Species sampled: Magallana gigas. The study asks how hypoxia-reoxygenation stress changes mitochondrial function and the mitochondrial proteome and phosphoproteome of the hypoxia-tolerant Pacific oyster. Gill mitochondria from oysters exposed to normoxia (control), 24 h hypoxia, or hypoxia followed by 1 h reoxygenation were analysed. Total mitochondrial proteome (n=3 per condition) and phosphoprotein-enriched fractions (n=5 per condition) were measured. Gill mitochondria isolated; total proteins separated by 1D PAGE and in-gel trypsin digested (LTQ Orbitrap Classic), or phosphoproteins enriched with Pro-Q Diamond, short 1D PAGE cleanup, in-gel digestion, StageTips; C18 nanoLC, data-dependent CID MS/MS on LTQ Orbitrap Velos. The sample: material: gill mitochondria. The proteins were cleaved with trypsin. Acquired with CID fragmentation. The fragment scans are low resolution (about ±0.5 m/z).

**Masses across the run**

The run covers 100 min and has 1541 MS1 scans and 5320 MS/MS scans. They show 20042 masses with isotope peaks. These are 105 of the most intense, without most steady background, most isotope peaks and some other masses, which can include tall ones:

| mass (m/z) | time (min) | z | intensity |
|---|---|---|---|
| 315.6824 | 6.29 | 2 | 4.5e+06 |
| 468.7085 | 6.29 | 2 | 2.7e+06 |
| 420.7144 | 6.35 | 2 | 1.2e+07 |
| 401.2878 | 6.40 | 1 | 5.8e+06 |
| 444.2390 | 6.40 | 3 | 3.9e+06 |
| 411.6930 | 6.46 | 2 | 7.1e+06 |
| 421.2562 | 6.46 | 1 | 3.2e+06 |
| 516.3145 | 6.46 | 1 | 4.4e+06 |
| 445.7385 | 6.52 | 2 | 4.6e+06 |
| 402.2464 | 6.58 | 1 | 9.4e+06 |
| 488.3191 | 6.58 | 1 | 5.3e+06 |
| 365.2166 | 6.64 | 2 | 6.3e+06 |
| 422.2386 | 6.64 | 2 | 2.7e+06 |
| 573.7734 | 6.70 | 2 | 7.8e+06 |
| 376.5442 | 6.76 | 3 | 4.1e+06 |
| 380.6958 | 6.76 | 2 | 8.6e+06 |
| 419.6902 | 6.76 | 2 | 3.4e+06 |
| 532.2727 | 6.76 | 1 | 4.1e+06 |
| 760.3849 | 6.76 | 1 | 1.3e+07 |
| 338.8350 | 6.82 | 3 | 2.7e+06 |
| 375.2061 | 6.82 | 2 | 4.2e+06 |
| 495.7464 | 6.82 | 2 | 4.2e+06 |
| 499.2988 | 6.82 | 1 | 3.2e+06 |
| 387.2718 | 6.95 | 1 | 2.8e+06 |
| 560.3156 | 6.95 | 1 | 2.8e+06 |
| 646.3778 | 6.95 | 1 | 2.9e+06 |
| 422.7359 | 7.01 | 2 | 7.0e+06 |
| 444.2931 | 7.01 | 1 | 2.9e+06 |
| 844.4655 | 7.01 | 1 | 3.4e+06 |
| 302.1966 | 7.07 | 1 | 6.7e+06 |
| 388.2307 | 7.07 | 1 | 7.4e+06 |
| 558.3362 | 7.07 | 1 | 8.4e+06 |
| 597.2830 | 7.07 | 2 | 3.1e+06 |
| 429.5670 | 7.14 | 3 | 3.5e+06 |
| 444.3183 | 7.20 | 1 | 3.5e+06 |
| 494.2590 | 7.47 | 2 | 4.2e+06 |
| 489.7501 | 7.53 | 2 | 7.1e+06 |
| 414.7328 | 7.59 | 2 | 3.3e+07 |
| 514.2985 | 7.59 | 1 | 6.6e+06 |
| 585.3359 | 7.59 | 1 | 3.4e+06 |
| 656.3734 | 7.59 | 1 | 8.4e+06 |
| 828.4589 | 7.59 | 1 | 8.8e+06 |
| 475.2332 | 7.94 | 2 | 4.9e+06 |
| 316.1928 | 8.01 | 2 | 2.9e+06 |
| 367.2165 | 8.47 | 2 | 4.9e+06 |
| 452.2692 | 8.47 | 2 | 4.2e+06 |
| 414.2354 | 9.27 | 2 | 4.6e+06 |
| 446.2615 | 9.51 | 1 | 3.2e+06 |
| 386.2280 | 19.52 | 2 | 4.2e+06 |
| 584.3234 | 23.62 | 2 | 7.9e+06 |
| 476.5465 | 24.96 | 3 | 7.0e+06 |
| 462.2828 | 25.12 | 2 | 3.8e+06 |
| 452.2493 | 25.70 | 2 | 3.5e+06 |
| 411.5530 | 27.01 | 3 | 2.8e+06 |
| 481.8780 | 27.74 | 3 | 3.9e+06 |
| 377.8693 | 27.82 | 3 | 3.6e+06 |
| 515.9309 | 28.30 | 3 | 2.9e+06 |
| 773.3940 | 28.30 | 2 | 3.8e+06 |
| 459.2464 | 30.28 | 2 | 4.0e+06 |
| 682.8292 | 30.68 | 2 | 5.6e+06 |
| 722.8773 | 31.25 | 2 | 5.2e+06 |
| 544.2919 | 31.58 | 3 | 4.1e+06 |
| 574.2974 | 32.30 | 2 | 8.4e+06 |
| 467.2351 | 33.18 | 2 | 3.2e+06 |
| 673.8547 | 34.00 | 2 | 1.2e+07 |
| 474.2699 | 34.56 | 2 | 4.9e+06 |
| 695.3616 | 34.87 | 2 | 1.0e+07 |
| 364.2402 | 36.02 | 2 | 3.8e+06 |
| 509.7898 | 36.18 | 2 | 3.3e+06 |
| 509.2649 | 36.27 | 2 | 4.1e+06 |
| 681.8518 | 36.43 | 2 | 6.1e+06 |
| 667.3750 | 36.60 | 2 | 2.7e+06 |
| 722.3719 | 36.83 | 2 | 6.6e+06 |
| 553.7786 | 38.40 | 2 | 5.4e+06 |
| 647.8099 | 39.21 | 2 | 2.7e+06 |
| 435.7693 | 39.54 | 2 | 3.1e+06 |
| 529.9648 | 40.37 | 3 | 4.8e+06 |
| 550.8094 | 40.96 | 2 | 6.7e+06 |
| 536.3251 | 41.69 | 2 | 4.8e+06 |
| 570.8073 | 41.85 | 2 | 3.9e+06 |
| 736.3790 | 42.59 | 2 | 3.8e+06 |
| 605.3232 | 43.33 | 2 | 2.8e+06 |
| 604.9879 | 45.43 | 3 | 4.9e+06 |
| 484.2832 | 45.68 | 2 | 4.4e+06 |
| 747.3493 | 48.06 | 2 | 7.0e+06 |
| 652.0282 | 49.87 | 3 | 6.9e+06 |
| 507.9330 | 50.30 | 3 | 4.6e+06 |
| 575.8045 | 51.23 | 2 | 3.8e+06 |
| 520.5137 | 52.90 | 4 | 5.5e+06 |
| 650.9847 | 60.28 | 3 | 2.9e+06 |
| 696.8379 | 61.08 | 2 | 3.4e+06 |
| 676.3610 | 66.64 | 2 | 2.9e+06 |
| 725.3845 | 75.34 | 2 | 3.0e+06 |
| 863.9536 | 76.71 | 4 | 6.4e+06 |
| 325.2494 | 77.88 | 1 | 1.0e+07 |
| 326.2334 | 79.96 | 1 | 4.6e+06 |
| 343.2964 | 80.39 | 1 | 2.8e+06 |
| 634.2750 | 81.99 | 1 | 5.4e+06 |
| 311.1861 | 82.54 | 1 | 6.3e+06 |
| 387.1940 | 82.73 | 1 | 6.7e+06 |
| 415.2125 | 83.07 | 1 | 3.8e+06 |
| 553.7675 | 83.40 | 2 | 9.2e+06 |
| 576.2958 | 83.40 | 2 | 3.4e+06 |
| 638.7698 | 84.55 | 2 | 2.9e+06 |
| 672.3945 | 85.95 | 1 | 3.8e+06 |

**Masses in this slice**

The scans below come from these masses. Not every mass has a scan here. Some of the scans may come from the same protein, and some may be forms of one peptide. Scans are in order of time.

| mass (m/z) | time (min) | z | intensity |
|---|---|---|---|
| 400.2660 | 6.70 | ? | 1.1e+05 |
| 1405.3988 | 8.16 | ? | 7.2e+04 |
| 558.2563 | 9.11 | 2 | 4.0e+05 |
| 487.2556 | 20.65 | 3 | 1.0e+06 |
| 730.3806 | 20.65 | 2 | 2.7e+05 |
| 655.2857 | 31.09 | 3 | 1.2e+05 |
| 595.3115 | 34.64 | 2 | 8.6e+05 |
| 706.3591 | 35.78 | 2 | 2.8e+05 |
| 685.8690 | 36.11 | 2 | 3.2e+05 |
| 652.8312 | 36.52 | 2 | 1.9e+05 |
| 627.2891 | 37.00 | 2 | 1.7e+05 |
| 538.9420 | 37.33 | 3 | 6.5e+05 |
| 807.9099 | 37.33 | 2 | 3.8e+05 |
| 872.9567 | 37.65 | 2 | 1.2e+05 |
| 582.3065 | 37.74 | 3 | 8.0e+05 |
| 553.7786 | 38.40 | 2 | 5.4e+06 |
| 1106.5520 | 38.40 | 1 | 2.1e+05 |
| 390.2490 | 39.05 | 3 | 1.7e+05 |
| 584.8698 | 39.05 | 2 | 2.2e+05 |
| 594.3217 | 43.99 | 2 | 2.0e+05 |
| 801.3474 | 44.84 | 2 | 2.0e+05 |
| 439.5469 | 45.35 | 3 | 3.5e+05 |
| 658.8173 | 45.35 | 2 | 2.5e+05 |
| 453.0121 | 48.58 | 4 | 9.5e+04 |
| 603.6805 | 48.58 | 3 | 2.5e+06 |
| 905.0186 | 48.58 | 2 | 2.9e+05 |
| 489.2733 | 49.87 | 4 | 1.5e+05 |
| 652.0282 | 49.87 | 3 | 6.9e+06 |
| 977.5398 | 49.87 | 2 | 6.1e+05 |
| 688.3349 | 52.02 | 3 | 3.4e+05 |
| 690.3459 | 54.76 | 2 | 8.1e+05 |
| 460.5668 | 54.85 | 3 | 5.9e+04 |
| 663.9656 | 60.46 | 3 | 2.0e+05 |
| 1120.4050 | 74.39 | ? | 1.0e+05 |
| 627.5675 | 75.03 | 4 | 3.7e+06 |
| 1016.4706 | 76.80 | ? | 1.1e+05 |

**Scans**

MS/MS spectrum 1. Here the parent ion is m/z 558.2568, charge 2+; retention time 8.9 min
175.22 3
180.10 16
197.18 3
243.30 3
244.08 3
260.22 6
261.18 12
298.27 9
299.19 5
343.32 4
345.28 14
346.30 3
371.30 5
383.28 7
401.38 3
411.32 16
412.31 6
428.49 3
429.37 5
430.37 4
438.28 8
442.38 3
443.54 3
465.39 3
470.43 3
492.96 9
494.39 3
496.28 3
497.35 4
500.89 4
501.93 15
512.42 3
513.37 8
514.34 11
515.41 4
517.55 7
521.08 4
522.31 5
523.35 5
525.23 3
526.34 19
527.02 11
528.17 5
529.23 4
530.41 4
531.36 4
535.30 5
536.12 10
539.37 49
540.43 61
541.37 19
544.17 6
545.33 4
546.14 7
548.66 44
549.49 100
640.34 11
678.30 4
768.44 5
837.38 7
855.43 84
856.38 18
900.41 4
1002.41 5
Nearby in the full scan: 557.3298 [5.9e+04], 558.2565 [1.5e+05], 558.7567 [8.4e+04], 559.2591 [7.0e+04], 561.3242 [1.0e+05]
What it could be:
1. IM(ox)SQSDGSFK [almost certain]
Protein: Calponin-homology (CH) domain-containing protein (A0A8W8IQJ7, Magallana gigas)
Labelled peaks: parent-H2O^2+ (549.49), y8 (855.43), y8 isotope (856.38), y9^2+ (501.93), b2 (261.18), y6 (640.34), y9-H2O^2+ (492.96), y4 (438.28), y8-H2O (837.38), y7 (768.44), y9 (1002.41), b6 (678.30), b2-H2O (243.30)

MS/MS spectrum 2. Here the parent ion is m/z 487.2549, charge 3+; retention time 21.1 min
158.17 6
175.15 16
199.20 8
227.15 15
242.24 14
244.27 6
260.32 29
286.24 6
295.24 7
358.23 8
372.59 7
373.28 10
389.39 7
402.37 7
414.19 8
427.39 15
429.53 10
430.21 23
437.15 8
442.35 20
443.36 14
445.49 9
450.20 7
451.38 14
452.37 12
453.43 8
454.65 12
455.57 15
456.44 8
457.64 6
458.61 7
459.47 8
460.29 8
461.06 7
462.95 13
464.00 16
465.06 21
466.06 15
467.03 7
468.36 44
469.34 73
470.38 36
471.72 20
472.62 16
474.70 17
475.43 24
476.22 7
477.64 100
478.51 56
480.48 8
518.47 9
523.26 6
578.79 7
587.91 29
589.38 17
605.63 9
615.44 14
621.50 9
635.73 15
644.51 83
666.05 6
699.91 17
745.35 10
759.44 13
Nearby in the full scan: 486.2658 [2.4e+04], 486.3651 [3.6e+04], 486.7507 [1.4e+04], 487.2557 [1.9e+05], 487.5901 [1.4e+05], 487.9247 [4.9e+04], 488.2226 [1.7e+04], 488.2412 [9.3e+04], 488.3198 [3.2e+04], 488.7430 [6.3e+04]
What it could be:
1. ATIERDGQAETLR [almost certain]
Protein: Aconitate hydratase, mitochondrial (A0A8W8JSN8, Magallana gigas)
Labelled peaks: y11^2+ (644.51), y10^2+ (587.91), b9^2+ (471.72), y5 (589.38), y1 (175.15), y8^2+ (445.49), y4 (518.47), y3 (389.39), y5^2+ (295.24), y9^2+ (523.26), y1-NH3 (158.17)

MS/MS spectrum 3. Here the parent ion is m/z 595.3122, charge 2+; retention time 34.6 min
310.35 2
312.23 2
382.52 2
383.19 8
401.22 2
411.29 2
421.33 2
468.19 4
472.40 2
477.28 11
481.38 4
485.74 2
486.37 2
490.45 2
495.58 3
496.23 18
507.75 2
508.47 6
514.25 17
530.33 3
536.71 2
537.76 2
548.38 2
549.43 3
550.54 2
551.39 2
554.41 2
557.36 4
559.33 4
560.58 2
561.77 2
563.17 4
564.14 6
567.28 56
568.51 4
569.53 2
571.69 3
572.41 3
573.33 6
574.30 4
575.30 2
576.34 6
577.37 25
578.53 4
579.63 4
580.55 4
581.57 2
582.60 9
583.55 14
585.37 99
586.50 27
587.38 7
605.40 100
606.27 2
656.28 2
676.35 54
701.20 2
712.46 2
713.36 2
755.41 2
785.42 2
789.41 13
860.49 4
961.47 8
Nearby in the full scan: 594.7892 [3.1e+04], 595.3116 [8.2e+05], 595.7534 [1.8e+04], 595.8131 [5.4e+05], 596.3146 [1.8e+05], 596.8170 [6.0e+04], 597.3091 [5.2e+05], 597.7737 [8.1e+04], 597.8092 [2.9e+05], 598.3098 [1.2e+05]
What it could be:
1. EVTALAPPTM(diox)K [highly likely]
Protein: Actin (O17320, Magallana gigas)
Labelled peaks: y5 (605.40), b6 (585.37), b6-H2O (567.28), y6 (676.35), b5-H2O (496.23), b5 (514.25), y7 (789.41), y9 (961.47), b4-H2O (383.19), a6 (557.36), y8 (860.49), b3-H2O (312.23), y3 (411.29), b4 (401.22), y5 isotope (606.27)

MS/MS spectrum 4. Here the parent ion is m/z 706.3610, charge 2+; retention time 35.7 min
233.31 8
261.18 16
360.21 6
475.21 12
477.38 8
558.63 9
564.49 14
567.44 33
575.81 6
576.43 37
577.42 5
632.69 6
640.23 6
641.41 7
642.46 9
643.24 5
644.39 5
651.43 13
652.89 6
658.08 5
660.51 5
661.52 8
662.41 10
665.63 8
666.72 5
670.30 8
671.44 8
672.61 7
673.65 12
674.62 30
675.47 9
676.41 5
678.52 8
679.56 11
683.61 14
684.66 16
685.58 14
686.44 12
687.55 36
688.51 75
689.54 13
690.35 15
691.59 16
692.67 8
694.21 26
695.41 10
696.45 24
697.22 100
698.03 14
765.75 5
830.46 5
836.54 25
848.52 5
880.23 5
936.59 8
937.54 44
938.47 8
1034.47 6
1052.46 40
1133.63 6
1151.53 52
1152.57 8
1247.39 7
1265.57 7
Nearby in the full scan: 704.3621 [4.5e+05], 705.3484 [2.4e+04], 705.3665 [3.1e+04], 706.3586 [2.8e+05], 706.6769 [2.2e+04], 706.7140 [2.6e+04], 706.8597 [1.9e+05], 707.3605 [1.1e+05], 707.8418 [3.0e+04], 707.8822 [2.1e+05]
What it could be:
1. FIVDTQGSSSGSVK [almost certain]
Protein: Calponin-homology (CH) domain-containing protein (A0A8W8IQJ7, Magallana gigas)
Labelled peaks: parent-H2O^2+ (697.22), y12 (1151.53), y10 (937.54), y11 (1052.46), b5 (576.43), b6-NH3 (687.55), y12-H2O^2+ (567.44), y9 (836.54), b2 (261.18), y8-H2O (690.35), y6 (564.49), y7 (651.43), b4 (475.21), y12 isotope (1152.57), y10 isotope (938.47), y5 (477.38), a2 (233.31), b13 (1265.57), y11-H2O (1034.47), b3 (360.21), y12-H2O (1133.63), b8-H2O (830.46), b8 (848.52), b5 isotope (577.42)

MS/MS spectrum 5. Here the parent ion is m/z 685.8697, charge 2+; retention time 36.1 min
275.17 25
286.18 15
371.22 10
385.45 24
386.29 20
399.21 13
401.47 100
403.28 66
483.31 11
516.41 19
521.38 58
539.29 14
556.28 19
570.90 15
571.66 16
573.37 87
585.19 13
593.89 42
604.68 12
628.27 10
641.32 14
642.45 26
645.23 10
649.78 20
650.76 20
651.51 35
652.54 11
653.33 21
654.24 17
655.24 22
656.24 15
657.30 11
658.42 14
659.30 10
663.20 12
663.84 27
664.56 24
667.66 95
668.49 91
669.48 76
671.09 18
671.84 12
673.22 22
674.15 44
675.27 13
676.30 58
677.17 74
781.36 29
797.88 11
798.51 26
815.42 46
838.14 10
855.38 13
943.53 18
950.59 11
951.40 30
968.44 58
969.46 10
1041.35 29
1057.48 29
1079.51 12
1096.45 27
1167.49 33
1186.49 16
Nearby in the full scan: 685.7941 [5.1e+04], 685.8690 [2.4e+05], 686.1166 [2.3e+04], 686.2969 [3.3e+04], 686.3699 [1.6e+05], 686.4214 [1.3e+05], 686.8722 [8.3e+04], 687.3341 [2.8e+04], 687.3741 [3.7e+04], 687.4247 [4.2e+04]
What it could be:
1. AIENQELGIQAGK [almost certain]
Protein: Calponin-homology (CH) domain-containing protein (A0A8W8IQJ7, Magallana gigas)
Labelled peaks: y6 (573.37), parent-H2O^2+ (677.17), y4 (403.28), b9 (968.44), y8 (815.42), y11^2+ (593.89), b11 (1167.49), b9-NH3 (951.40), b7-NH3 (781.36), y10 (1057.48), b10 (1096.45), b7 (798.51), y3 (275.17), y5 (516.41), b5 (556.28), y9 (943.53), y11 (1186.49), a3 (286.18), b5-NH3 (539.29), b8 (855.38), b10-NH3 (1079.51), b9-H2O (950.59), b9 isotope (969.46)

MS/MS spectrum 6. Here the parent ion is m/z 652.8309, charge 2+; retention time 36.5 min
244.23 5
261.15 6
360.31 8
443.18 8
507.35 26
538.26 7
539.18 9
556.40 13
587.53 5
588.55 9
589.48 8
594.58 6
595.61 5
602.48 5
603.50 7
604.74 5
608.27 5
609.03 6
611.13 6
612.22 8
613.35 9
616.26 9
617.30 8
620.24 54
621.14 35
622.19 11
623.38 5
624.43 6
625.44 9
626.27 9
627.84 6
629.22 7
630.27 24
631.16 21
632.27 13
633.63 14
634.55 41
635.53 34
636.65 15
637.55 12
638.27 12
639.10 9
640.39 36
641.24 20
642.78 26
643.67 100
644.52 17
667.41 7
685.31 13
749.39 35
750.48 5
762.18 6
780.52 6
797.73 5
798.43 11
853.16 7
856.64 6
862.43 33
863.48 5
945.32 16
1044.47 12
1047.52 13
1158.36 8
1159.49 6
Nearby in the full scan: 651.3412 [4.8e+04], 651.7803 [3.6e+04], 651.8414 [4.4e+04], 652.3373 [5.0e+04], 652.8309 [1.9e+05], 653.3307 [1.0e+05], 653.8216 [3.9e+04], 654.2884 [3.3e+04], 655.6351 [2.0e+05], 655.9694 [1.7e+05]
What it could be:
1. AGEGQLEIM(ox)VNK [almost certain]
Protein: Calponin-homology (CH) domain-containing protein (A0A8W8IQJ7, Magallana gigas)
Labelled peaks: parent-H2O^2+ (643.67), y5 (620.24), y6 (749.39), y7 (862.43), y4 (507.35), b9 (945.32), b7 (685.31), y9 (1047.52), b6 (556.40), b10 (1044.47), b8 (798.43), b6-NH3 (539.18), y3 (360.31), b5 (443.18), b7-H2O (667.41), b6-H2O (538.26), b8-H2O (780.52), y2 (261.15), y11-H2O^2+ (608.27), y7 isotope (863.48), y6 isotope (750.48)

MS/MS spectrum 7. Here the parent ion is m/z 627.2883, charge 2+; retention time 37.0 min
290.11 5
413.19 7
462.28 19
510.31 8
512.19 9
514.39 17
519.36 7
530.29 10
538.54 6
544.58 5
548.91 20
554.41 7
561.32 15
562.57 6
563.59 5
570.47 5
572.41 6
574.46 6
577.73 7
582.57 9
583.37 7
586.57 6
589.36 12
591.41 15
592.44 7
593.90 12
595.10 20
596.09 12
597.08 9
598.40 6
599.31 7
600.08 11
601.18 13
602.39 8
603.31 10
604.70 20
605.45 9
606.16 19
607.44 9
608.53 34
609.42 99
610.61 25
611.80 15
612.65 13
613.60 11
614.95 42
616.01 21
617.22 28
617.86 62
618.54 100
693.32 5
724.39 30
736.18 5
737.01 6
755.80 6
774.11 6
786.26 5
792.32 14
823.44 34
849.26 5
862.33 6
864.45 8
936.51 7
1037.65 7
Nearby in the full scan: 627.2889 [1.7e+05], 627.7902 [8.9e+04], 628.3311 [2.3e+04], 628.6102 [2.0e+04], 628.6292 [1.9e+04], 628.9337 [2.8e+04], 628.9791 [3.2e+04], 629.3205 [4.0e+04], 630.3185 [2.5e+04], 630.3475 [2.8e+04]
What it could be:
1. TDTIVM(diox)VGDDR [highly likely]
Protein: Flotillin-2 (CGI_10024320, K1QGA2, Magallana gigas)
Labelled peaks: parent-H2O^2+ (618.54), y7 (823.44), y6 (724.39), y4 (462.28), y5 (561.32), b7 (792.32), b5 (530.29), b4-H2O (413.19), y9^2+ (519.36), y9 (1037.65), b6 (693.32)

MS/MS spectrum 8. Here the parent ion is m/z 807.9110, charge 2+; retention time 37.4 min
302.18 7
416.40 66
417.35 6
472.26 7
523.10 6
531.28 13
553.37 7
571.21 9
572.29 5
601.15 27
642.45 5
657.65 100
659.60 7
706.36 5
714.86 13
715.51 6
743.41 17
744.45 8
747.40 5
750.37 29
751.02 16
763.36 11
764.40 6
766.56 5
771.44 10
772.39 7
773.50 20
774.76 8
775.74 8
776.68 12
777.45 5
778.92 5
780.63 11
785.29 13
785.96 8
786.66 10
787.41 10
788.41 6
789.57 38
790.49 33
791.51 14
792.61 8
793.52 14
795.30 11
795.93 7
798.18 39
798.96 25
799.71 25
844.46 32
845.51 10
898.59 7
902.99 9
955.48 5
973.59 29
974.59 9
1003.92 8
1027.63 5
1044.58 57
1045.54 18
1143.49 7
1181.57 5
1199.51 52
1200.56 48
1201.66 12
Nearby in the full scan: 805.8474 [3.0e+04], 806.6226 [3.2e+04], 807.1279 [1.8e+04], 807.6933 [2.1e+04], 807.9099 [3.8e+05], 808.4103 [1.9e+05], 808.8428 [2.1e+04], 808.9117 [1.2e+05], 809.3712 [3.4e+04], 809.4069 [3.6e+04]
What it could be:
1. DADIGVAEANKDAGIR [almost certain]
Protein: Flotillin-2 (CGI_10024320, K1QGA2, Magallana gigas)
Labelled peaks: y13^2+ (657.65), y4 (416.40), y10 (1044.58), b12 (1199.51), y8 (844.46), y9 (973.59), y15^2+ (750.37), y12^2+ (601.15), y7 (773.50), y10 isotope (1045.54), a8 (743.41), y14^2+ (714.86), y5 (531.28), y8 isotope (845.51), b8 (771.44), y9 isotope (974.59), b6 (571.21), y11 (1143.49), b5 (472.26), b6-H2O (553.37), b3 (302.18), y6 (659.60), y4 isotope (417.35), b12-H2O (1181.57), y10-NH3 (1027.63), y9-H2O (955.48)

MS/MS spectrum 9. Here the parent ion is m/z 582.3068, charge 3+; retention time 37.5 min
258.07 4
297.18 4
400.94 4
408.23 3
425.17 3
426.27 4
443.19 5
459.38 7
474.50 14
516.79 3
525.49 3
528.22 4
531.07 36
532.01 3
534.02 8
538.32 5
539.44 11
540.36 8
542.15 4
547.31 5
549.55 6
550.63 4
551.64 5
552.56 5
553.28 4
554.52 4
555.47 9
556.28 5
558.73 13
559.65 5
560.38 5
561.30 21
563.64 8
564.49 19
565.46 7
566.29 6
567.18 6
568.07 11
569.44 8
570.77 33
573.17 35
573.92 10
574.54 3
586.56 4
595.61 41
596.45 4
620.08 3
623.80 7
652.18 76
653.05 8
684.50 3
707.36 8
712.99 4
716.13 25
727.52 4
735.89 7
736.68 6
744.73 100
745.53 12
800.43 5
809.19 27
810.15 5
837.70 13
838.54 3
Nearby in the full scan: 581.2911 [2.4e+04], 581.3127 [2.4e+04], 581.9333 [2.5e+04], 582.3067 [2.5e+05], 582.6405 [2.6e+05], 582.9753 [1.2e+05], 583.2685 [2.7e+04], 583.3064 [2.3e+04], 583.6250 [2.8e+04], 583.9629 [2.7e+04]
What it could be:
1. AGEGQLEIM(ox)VNKGNIR [almost certain]
Protein: Calponin-homology (CH) domain-containing protein (A0A8W8IQJ7, Magallana gigas)
Labelled peaks: y13^2+ (744.73), y11^2+ (652.18), y10^2+ (595.61), y9^2+ (531.07), b11-H2O^2+ (570.77), y14^2+ (809.19), y12^2+ (716.13), y8^2+ (474.50), y15^3+ (558.73), y15^2+ (837.70), y4 (459.38), y7 (800.43), b5 (443.19), b3 (258.07)

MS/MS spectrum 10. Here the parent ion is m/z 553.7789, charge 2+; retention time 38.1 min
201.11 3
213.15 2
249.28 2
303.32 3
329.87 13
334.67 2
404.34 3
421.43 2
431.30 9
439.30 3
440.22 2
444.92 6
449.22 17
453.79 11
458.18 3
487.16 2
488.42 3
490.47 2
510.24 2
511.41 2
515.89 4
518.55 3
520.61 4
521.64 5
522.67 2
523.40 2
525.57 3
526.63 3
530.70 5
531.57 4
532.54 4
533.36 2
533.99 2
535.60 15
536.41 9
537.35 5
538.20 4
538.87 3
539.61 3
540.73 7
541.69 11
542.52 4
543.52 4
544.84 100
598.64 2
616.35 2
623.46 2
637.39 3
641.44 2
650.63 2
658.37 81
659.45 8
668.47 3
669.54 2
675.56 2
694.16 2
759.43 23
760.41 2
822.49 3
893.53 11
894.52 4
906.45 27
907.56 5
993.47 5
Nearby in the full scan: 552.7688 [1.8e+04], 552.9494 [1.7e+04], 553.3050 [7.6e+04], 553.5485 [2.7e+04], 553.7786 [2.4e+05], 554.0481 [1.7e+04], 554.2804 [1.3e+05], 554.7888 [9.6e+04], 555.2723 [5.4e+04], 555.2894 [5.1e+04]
What it could be:
1. ISFTPEEAGR [almost certain]
Protein: Calponin-homology (CH) domain-containing protein (A0A8W8IQJ7, Magallana gigas)
Labelled peaks: parent-H2O^2+ (544.84), y6 (658.37), y8 (906.45), y7 (759.43), b4 (449.22), y6^2+ (329.87), y8^2+ (453.79), b4-H2O (431.30), y6 isotope (659.45), y9 (993.47), y8 isotope (907.56), y3 (303.32), b2 (201.11), y7 isotope (760.41)

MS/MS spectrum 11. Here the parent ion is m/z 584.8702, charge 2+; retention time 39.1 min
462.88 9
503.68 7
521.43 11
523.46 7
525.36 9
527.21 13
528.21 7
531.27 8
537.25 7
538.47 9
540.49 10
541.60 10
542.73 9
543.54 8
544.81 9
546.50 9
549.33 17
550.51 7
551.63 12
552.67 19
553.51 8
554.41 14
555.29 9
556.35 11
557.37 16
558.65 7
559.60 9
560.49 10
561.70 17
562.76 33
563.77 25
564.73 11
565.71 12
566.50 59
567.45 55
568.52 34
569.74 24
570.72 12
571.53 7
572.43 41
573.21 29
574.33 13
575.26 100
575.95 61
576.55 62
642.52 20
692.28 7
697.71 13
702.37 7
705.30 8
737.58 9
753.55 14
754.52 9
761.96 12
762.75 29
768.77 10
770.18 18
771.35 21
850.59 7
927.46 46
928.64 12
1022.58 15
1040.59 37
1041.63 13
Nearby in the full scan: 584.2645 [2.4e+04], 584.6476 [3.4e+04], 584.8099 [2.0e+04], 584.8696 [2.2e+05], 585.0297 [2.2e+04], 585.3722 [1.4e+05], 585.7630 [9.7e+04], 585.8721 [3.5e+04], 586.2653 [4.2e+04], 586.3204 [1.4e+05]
What it could be:
1. KLGVEPILTAK [almost certain]
Protein: Calponin-homology (CH) domain-containing protein (A0A8W8IQJ7, Magallana gigas)
Labelled peaks: parent-H2O^2+ (575.95), y9 (927.46), y10 (1040.59), y7 (771.35), y6 (642.52), b10 (1022.58), b5 (527.21), y10 isotope (1041.63), y9 isotope (928.64), b7 (737.58), b8 (850.59)

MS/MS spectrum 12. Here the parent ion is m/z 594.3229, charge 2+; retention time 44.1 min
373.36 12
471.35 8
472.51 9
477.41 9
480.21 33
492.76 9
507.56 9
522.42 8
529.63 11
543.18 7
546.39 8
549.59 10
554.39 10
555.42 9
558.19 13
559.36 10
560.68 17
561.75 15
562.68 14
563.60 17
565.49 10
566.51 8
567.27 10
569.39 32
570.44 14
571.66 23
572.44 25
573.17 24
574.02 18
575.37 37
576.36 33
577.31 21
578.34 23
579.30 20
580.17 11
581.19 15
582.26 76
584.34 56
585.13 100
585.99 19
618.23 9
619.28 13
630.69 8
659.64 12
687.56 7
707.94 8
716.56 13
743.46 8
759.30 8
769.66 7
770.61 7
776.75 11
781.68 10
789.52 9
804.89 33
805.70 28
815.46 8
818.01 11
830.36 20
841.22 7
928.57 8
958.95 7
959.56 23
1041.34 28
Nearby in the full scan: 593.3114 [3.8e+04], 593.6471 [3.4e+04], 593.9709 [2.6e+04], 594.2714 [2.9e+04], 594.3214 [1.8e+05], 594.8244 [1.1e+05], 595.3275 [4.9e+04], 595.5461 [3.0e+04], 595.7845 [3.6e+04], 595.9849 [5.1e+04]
What it could be:
1. DIENM(ox)PVLIK [almost certain]
Protein: Aconitate hydratase, mitochondrial (A0A8W8JSN8, Magallana gigas)
Labelled peaks: parent-H2O^2+ (585.13), y8^2+ (480.21), y5 (569.39), b9 (1041.34), y8 (959.56), y7 (830.36), y5 isotope (570.44), b5 (619.28), y6 (716.56), y3 (373.36), b8 (928.57), b7 (815.46), y8-H2O^2+ (471.35)

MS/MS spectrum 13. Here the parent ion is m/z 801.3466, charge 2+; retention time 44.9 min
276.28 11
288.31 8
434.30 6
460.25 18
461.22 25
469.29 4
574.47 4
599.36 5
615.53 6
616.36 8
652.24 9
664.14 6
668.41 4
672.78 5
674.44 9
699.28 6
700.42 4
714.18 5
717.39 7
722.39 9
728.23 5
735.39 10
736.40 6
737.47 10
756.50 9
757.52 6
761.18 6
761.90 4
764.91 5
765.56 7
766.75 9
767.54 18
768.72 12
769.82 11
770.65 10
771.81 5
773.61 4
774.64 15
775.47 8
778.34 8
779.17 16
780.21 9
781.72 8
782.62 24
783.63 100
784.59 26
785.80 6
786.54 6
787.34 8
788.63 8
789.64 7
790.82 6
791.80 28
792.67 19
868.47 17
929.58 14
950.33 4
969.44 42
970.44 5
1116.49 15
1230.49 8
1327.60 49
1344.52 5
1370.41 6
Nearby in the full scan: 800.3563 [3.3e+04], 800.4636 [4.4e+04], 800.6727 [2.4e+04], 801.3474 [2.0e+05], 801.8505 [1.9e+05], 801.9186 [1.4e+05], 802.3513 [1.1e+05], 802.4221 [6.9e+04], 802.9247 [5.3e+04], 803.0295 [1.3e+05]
What it could be:
1. GTVNNFTTDW(diox)SDGR [highly likely]
Protein: Calponin-homology (CH) domain-containing protein (A0A8W8IQJ7, Magallana gigas)
Labelled peaks: y11-NH3 (1327.60), y8 (969.44), y6 (767.54), y7 (868.47), y9 (1116.49), y6 isotope (768.72), y5 (652.24), y12^2+ (722.39), y10 (1230.49), b6-NH3 (616.36), b7-NH3 (717.39), b12 (1370.41), y4 (434.30), y8 isotope (970.44), y11 (1344.52), y11^2+ (672.78), b9 (950.33), b5-NH3 (469.29)

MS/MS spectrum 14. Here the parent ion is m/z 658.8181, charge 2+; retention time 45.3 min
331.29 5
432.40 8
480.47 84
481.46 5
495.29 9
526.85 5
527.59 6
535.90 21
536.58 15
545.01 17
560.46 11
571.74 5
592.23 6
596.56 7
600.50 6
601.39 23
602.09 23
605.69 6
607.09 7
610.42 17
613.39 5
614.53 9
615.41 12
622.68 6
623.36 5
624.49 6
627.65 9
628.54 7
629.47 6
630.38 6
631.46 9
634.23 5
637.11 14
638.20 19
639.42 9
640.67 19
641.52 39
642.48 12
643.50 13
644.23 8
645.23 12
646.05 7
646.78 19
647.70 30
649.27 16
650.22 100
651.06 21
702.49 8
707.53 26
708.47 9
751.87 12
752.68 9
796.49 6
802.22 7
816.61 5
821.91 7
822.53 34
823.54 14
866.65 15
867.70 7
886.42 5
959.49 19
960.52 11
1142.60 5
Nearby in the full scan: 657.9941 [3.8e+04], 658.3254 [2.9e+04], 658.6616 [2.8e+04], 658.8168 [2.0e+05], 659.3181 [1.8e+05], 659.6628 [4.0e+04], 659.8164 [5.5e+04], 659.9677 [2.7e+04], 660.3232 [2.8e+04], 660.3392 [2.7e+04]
What it could be:
1. DLEHDFQTGVR [almost certain]
Protein: Calponin-homology (CH) domain-containing protein (A0A8W8IQJ7, Magallana gigas)
Labelled peaks: parent-H2O^2+ (650.22), y8^2+ (480.47), y7 (822.53), y6 (707.53), y10^2+ (601.39), y8 (959.49), y9^2+ (545.01), b5 (610.42), y7 isotope (823.54), y5 (560.46), y8 isotope (960.52), y6 isotope (708.47), b4 (495.29), y4 (432.40), y3 (331.29), b10 (1142.60)

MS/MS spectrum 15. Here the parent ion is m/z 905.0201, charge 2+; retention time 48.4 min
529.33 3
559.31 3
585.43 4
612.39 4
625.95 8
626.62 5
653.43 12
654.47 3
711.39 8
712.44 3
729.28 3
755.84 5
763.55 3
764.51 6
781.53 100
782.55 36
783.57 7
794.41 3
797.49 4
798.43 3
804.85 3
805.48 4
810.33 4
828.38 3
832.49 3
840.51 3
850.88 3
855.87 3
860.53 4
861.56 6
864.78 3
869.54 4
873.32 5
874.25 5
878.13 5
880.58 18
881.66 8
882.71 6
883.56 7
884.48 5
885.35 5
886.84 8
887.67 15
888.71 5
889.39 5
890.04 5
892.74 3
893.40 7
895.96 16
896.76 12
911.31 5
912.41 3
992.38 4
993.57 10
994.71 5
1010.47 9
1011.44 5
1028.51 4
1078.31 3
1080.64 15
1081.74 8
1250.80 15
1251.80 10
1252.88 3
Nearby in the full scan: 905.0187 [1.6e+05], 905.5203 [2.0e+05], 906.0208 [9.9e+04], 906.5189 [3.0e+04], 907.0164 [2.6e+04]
What it could be:
1. VTVSGDGLSLVPVNRPAK [almost certain]
Protein: Calponin-homology (CH) domain-containing protein (A0A8W8IQJ7, Magallana gigas)
Labelled peaks: y7 (781.53), y7 isotope (782.55), y8 (880.58), parent-H2O^2+ (895.96), y10 (1080.64), y12 (1250.80), y9 (993.57), y12 isotope (1251.80), b11-H2O (1010.47), y12^2+ (625.95), y10 isotope (1081.74), b8-H2O (711.39), y8 isotope (881.66), y7-NH3 (764.51), b11-H2O isotope (1011.44), y9 isotope (994.71), y5 (585.43), b11 (1028.51), b8-H2O isotope (712.44), y7-H2O (763.55), b6 (559.31)

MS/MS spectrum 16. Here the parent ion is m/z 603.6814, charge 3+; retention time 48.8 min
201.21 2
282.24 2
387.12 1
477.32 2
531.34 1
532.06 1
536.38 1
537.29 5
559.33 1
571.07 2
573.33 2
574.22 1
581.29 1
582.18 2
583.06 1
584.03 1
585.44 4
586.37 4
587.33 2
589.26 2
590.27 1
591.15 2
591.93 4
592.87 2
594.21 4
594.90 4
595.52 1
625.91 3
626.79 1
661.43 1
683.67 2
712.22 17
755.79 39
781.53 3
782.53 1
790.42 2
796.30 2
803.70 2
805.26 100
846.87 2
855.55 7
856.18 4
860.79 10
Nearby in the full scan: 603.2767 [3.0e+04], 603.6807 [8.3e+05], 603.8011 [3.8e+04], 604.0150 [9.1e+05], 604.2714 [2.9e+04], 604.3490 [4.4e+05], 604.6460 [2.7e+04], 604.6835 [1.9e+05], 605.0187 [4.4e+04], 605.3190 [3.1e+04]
The same neutral mass as scan 15, at another charge and at about the same time. The peaks in common include scan 15's y5, y7 and y12^2+.
What it could be:
1. VTVSGDGLSLVPVNRPAK [almost certain]
Protein: Calponin-homology (CH) domain-containing protein (A0A8W8IQJ7, Magallana gigas)
Labelled peaks: y16^2+ (805.26), y15^2+ (755.79), y14^2+ (712.22), y17^2+ (855.55), y16^3+ (537.29), y5 (585.44), y7 (781.53), y12^2+ (625.91), y13^2+ (683.67), y7 isotope (782.53)

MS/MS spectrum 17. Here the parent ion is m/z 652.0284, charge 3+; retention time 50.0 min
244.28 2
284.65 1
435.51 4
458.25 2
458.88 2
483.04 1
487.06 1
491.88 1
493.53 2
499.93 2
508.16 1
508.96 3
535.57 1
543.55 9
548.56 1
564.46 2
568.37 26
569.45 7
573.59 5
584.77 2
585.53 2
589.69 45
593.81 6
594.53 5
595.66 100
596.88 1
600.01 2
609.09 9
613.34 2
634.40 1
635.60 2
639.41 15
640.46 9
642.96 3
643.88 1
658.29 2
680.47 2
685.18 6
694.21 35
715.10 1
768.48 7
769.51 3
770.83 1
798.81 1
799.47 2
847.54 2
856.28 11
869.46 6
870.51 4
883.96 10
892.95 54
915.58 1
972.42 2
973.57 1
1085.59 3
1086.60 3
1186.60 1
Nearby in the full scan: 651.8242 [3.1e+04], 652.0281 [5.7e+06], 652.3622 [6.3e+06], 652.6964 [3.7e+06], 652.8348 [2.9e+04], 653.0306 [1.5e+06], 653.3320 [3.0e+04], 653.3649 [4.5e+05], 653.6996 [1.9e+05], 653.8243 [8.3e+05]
What it could be:
1. VAPEEHPVLLTEAPLNPK [almost certain]
Protein: Actin (O17320, Magallana gigas)
Labelled peaks: y16^3+ (595.66), y16^2+ (892.95), b13^2+ (694.21), y5 (568.37), y6 (639.41), b16^2+ (856.28), y16-NH3^2+ or y16-H2O^2+ (883.96), b10^2+ (543.55), y7 (768.48), y5 isotope (569.45), b11^2+ (593.81), y8 (869.46), y8^2+ (435.51), y8 isotope (870.51), y7 isotope (769.51), b10 (1085.59), b10 isotope (1086.60), b12^2+ (658.29), b11-H2O^2+ (584.77)

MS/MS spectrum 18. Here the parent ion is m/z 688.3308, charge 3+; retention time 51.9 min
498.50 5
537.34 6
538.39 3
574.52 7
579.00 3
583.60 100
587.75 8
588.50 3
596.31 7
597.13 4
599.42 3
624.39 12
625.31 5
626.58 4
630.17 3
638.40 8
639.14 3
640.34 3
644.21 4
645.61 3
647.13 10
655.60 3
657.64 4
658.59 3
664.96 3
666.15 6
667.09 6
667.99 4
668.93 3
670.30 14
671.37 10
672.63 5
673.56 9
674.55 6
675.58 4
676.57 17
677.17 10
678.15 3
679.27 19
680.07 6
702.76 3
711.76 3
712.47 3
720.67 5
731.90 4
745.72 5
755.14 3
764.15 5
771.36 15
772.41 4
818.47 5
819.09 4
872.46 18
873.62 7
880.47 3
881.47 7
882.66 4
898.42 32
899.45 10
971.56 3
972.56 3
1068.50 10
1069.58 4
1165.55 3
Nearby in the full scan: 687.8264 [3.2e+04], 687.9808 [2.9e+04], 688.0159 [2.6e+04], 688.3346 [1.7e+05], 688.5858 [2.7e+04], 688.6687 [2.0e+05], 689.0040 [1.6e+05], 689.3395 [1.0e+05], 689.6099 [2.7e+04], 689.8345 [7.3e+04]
What it could be:
1. ADLKGPDSNPPVTFSW(diox)SGR [highly likely]
Protein: Calponin-homology (CH) domain-containing protein (A0A8W8IQJ7, Magallana gigas)
Labelled peaks: y10^2+ (583.60), b9 (898.42), y7 (872.46), y6 (771.36), y5 (624.39), y9 (1068.50), b9 isotope (899.45), b13^2+ (647.13), b12-H2O^2+ or b12-NH3^2+ (587.75), b12^2+ (596.31), y7 isotope (873.62), y4 (537.34), y15^2+ (818.47), y5 isotope (625.31), y9 isotope (1069.58), y6 isotope (772.41), b9-H2O (880.47), y10 (1165.55), y8 (971.56), y11^2+ (640.34)

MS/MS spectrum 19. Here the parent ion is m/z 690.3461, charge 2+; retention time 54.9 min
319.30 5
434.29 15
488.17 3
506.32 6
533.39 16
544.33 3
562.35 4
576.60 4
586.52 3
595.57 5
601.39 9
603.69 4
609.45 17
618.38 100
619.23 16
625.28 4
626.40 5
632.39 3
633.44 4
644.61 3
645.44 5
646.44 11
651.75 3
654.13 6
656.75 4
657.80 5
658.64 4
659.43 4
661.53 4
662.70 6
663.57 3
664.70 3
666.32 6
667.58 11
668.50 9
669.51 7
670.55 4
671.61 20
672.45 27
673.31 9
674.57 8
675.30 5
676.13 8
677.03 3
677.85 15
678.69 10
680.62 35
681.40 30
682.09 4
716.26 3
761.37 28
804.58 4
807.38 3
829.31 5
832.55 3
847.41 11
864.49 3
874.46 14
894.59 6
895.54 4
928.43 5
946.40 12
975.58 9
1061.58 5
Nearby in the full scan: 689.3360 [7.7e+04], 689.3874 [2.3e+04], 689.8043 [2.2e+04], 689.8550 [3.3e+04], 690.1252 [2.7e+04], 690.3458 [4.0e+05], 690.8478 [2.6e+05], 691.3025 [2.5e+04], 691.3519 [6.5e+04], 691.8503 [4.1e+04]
What it could be:
1. GSPYTLDIVDSGR [almost certain]
Protein: Calponin-homology (CH) domain-containing protein (A0A8W8IQJ7, Magallana gigas)
Labelled peaks: y11^2+ (618.38), y7 (761.37), y11-H2O^2+ (609.45), y5 (533.39), y4 (434.29), y8 (874.46), b9 (946.40), y6 (646.44), b8 (847.41), y9 (975.58), b6-H2O (601.39), b5 (506.32), b8-H2O (829.31), y3 (319.30), b9-H2O (928.43), b10 (1061.58), b7-H2O (716.26)

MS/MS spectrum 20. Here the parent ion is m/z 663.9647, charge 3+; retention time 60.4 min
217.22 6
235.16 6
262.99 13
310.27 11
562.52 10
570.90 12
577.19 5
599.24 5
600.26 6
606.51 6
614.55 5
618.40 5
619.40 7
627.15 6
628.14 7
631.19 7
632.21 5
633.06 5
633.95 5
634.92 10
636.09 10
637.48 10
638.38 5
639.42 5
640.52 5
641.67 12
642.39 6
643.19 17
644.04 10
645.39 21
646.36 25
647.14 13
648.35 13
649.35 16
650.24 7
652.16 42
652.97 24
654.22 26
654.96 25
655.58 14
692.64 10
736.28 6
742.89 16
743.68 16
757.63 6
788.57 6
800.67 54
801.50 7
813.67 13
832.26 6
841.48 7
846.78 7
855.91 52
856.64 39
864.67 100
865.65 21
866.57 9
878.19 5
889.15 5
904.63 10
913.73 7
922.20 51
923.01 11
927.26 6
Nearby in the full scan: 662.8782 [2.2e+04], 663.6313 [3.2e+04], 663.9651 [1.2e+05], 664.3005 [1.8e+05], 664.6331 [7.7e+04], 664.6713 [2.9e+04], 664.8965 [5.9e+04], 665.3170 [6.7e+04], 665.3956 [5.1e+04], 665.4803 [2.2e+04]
What it could be:
1. FDQDTFIDYDKYEYK [almost certain]
Protein: Aconitate hydratase, mitochondrial (A0A8W8JSN8, Magallana gigas)
Labelled peaks: y13^2+ (864.67), y12^2+ (800.67), y14^2+ (922.20), y11^2+ (742.89), b2 (262.99), y2 (310.27), y8^2+ (562.52), y10^2+ (692.64), b6-H2O (736.28), a2 (235.16)

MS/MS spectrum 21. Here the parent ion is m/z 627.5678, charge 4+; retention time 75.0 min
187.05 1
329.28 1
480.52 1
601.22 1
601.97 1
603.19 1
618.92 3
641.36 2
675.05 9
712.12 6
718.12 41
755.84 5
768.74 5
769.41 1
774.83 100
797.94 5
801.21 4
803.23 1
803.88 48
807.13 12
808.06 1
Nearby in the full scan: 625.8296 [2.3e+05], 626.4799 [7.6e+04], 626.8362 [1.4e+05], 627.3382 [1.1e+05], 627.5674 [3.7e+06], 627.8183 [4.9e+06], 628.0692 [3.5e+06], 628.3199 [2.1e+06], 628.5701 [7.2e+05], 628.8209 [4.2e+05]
What it could be:
1. VSGIETTEFVKDLEHDFQTGVR [highly likely]
Protein: Calponin-homology (CH) domain-containing protein (A0A8W8IQJ7, Magallana gigas)
Labelled peaks: b14^2+ or y20^3+ (774.83), y21^3+ (803.88), y18^3+ (718.12), y17^3+ (675.05)

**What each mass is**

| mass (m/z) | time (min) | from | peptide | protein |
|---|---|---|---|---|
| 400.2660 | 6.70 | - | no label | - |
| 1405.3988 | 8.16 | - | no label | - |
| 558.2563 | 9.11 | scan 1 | IM(ox)SQSDGSFK | Calponin-homology (CH) domain-containing protein (A0A8W8IQJ7) |
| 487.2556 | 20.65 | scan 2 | ATIERDGQAETLR | Aconitate hydratase, mitochondrial (A0A8W8JSN8) |
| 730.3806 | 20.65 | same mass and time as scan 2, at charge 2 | ATIERDGQAETLR | Aconitate hydratase, mitochondrial (A0A8W8JSN8) |
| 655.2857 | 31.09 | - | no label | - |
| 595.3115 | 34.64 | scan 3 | EVTALAPPTM(diox)K | Actin (O17320) |
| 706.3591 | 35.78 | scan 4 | FIVDTQGSSSGSVK | Calponin-homology (CH) domain-containing protein (A0A8W8IQJ7) |
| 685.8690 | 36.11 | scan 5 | AIENQELGIQAGK | Calponin-homology (CH) domain-containing protein (A0A8W8IQJ7) |
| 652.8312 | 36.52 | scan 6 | AGEGQLEIM(ox)VNK | Calponin-homology (CH) domain-containing protein (A0A8W8IQJ7) |
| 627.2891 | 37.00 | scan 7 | TDTIVM(diox)VGDDR | Flotillin-2 (K1QGA2) |
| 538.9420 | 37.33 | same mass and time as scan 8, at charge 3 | DADIGVAEANKDAGIR | Flotillin-2 (K1QGA2) |
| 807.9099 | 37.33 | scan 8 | DADIGVAEANKDAGIR | Flotillin-2 (K1QGA2) |
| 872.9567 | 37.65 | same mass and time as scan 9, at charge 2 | AGEGQLEIM(ox)VNKGNIR | Calponin-homology (CH) domain-containing protein (A0A8W8IQJ7) |
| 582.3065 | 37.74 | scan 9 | AGEGQLEIM(ox)VNKGNIR | Calponin-homology (CH) domain-containing protein (A0A8W8IQJ7) |
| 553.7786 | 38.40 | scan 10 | ISFTPEEAGR | Calponin-homology (CH) domain-containing protein (A0A8W8IQJ7) |
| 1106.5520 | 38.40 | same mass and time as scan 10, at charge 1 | ISFTPEEAGR | Calponin-homology (CH) domain-containing protein (A0A8W8IQJ7) |
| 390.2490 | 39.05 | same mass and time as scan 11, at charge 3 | KLGVEPILTAK | Calponin-homology (CH) domain-containing protein (A0A8W8IQJ7) |
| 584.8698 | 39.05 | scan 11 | KLGVEPILTAK | Calponin-homology (CH) domain-containing protein (A0A8W8IQJ7) |
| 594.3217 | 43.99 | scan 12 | DIENM(ox)PVLIK | Aconitate hydratase, mitochondrial (A0A8W8JSN8) |
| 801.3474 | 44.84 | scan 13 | GTVNNFTTDW(diox)SDGR | Calponin-homology (CH) domain-containing protein (A0A8W8IQJ7) |
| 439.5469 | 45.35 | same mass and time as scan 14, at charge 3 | DLEHDFQTGVR | Calponin-homology (CH) domain-containing protein (A0A8W8IQJ7) |
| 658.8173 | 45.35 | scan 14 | DLEHDFQTGVR | Calponin-homology (CH) domain-containing protein (A0A8W8IQJ7) |
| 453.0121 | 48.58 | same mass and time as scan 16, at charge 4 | VTVSGDGLSLVPVNRPAK | Calponin-homology (CH) domain-containing protein (A0A8W8IQJ7) |
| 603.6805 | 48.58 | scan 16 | VTVSGDGLSLVPVNRPAK | Calponin-homology (CH) domain-containing protein (A0A8W8IQJ7) |
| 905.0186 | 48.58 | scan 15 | VTVSGDGLSLVPVNRPAK | Calponin-homology (CH) domain-containing protein (A0A8W8IQJ7) |
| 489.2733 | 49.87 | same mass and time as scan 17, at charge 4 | VAPEEHPVLLTEAPLNPK | Actin (O17320) |
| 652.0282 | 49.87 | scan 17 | VAPEEHPVLLTEAPLNPK | Actin (O17320) |
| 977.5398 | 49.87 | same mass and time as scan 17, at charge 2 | VAPEEHPVLLTEAPLNPK | Actin (O17320) |
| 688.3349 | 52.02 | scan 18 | ADLKGPDSNPPVTFSW(diox)SGR | Calponin-homology (CH) domain-containing protein (A0A8W8IQJ7) |
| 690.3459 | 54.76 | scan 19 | GSPYTLDIVDSGR | Calponin-homology (CH) domain-containing protein (A0A8W8IQJ7) |
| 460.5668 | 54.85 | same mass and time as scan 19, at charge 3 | GSPYTLDIVDSGR | Calponin-homology (CH) domain-containing protein (A0A8W8IQJ7) |
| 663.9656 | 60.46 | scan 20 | FDQDTFIDYDKYEYK | Aconitate hydratase, mitochondrial (A0A8W8JSN8) |
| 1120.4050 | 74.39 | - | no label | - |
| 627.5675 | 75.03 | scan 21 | VSGIETTEFVKDLEHDFQTGVR | Calponin-homology (CH) domain-containing protein (A0A8W8IQJ7) |
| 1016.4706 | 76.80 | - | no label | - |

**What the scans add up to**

- Scans 1, 4, 5, 6, 9, 10, 11, 13, 14, 15, 16, 18, 19 and 21: 13 peptides of Calponin-homology (CH) domain-containing protein (A0A8W8IQJ7, Magallana gigas). These scans cover residues 42-63, 261-274, 297-320, 385-403, 609-653, 916-931, 944-953 and 1402-1411 of its 1542 residues.
- Scans 2, 12 and 20: 3 peptides of Aconitate hydratase, mitochondrial (A0A8W8JSN8, Magallana gigas). These scans cover residues 38-52, 426-438 and 579-588 of its 783 residues.
- Scans 3 and 17: 2 peptides of Actin (O17320, Magallana gigas). These scans cover residues 97-114 and 317-327 of its 376 residues.
- Scans 7 and 8: 2 peptides of Flotillin-2 (CGI_10024320, K1QGA2, Magallana gigas). These scans cover residues 206-221 and 406-416 of its 452 residues.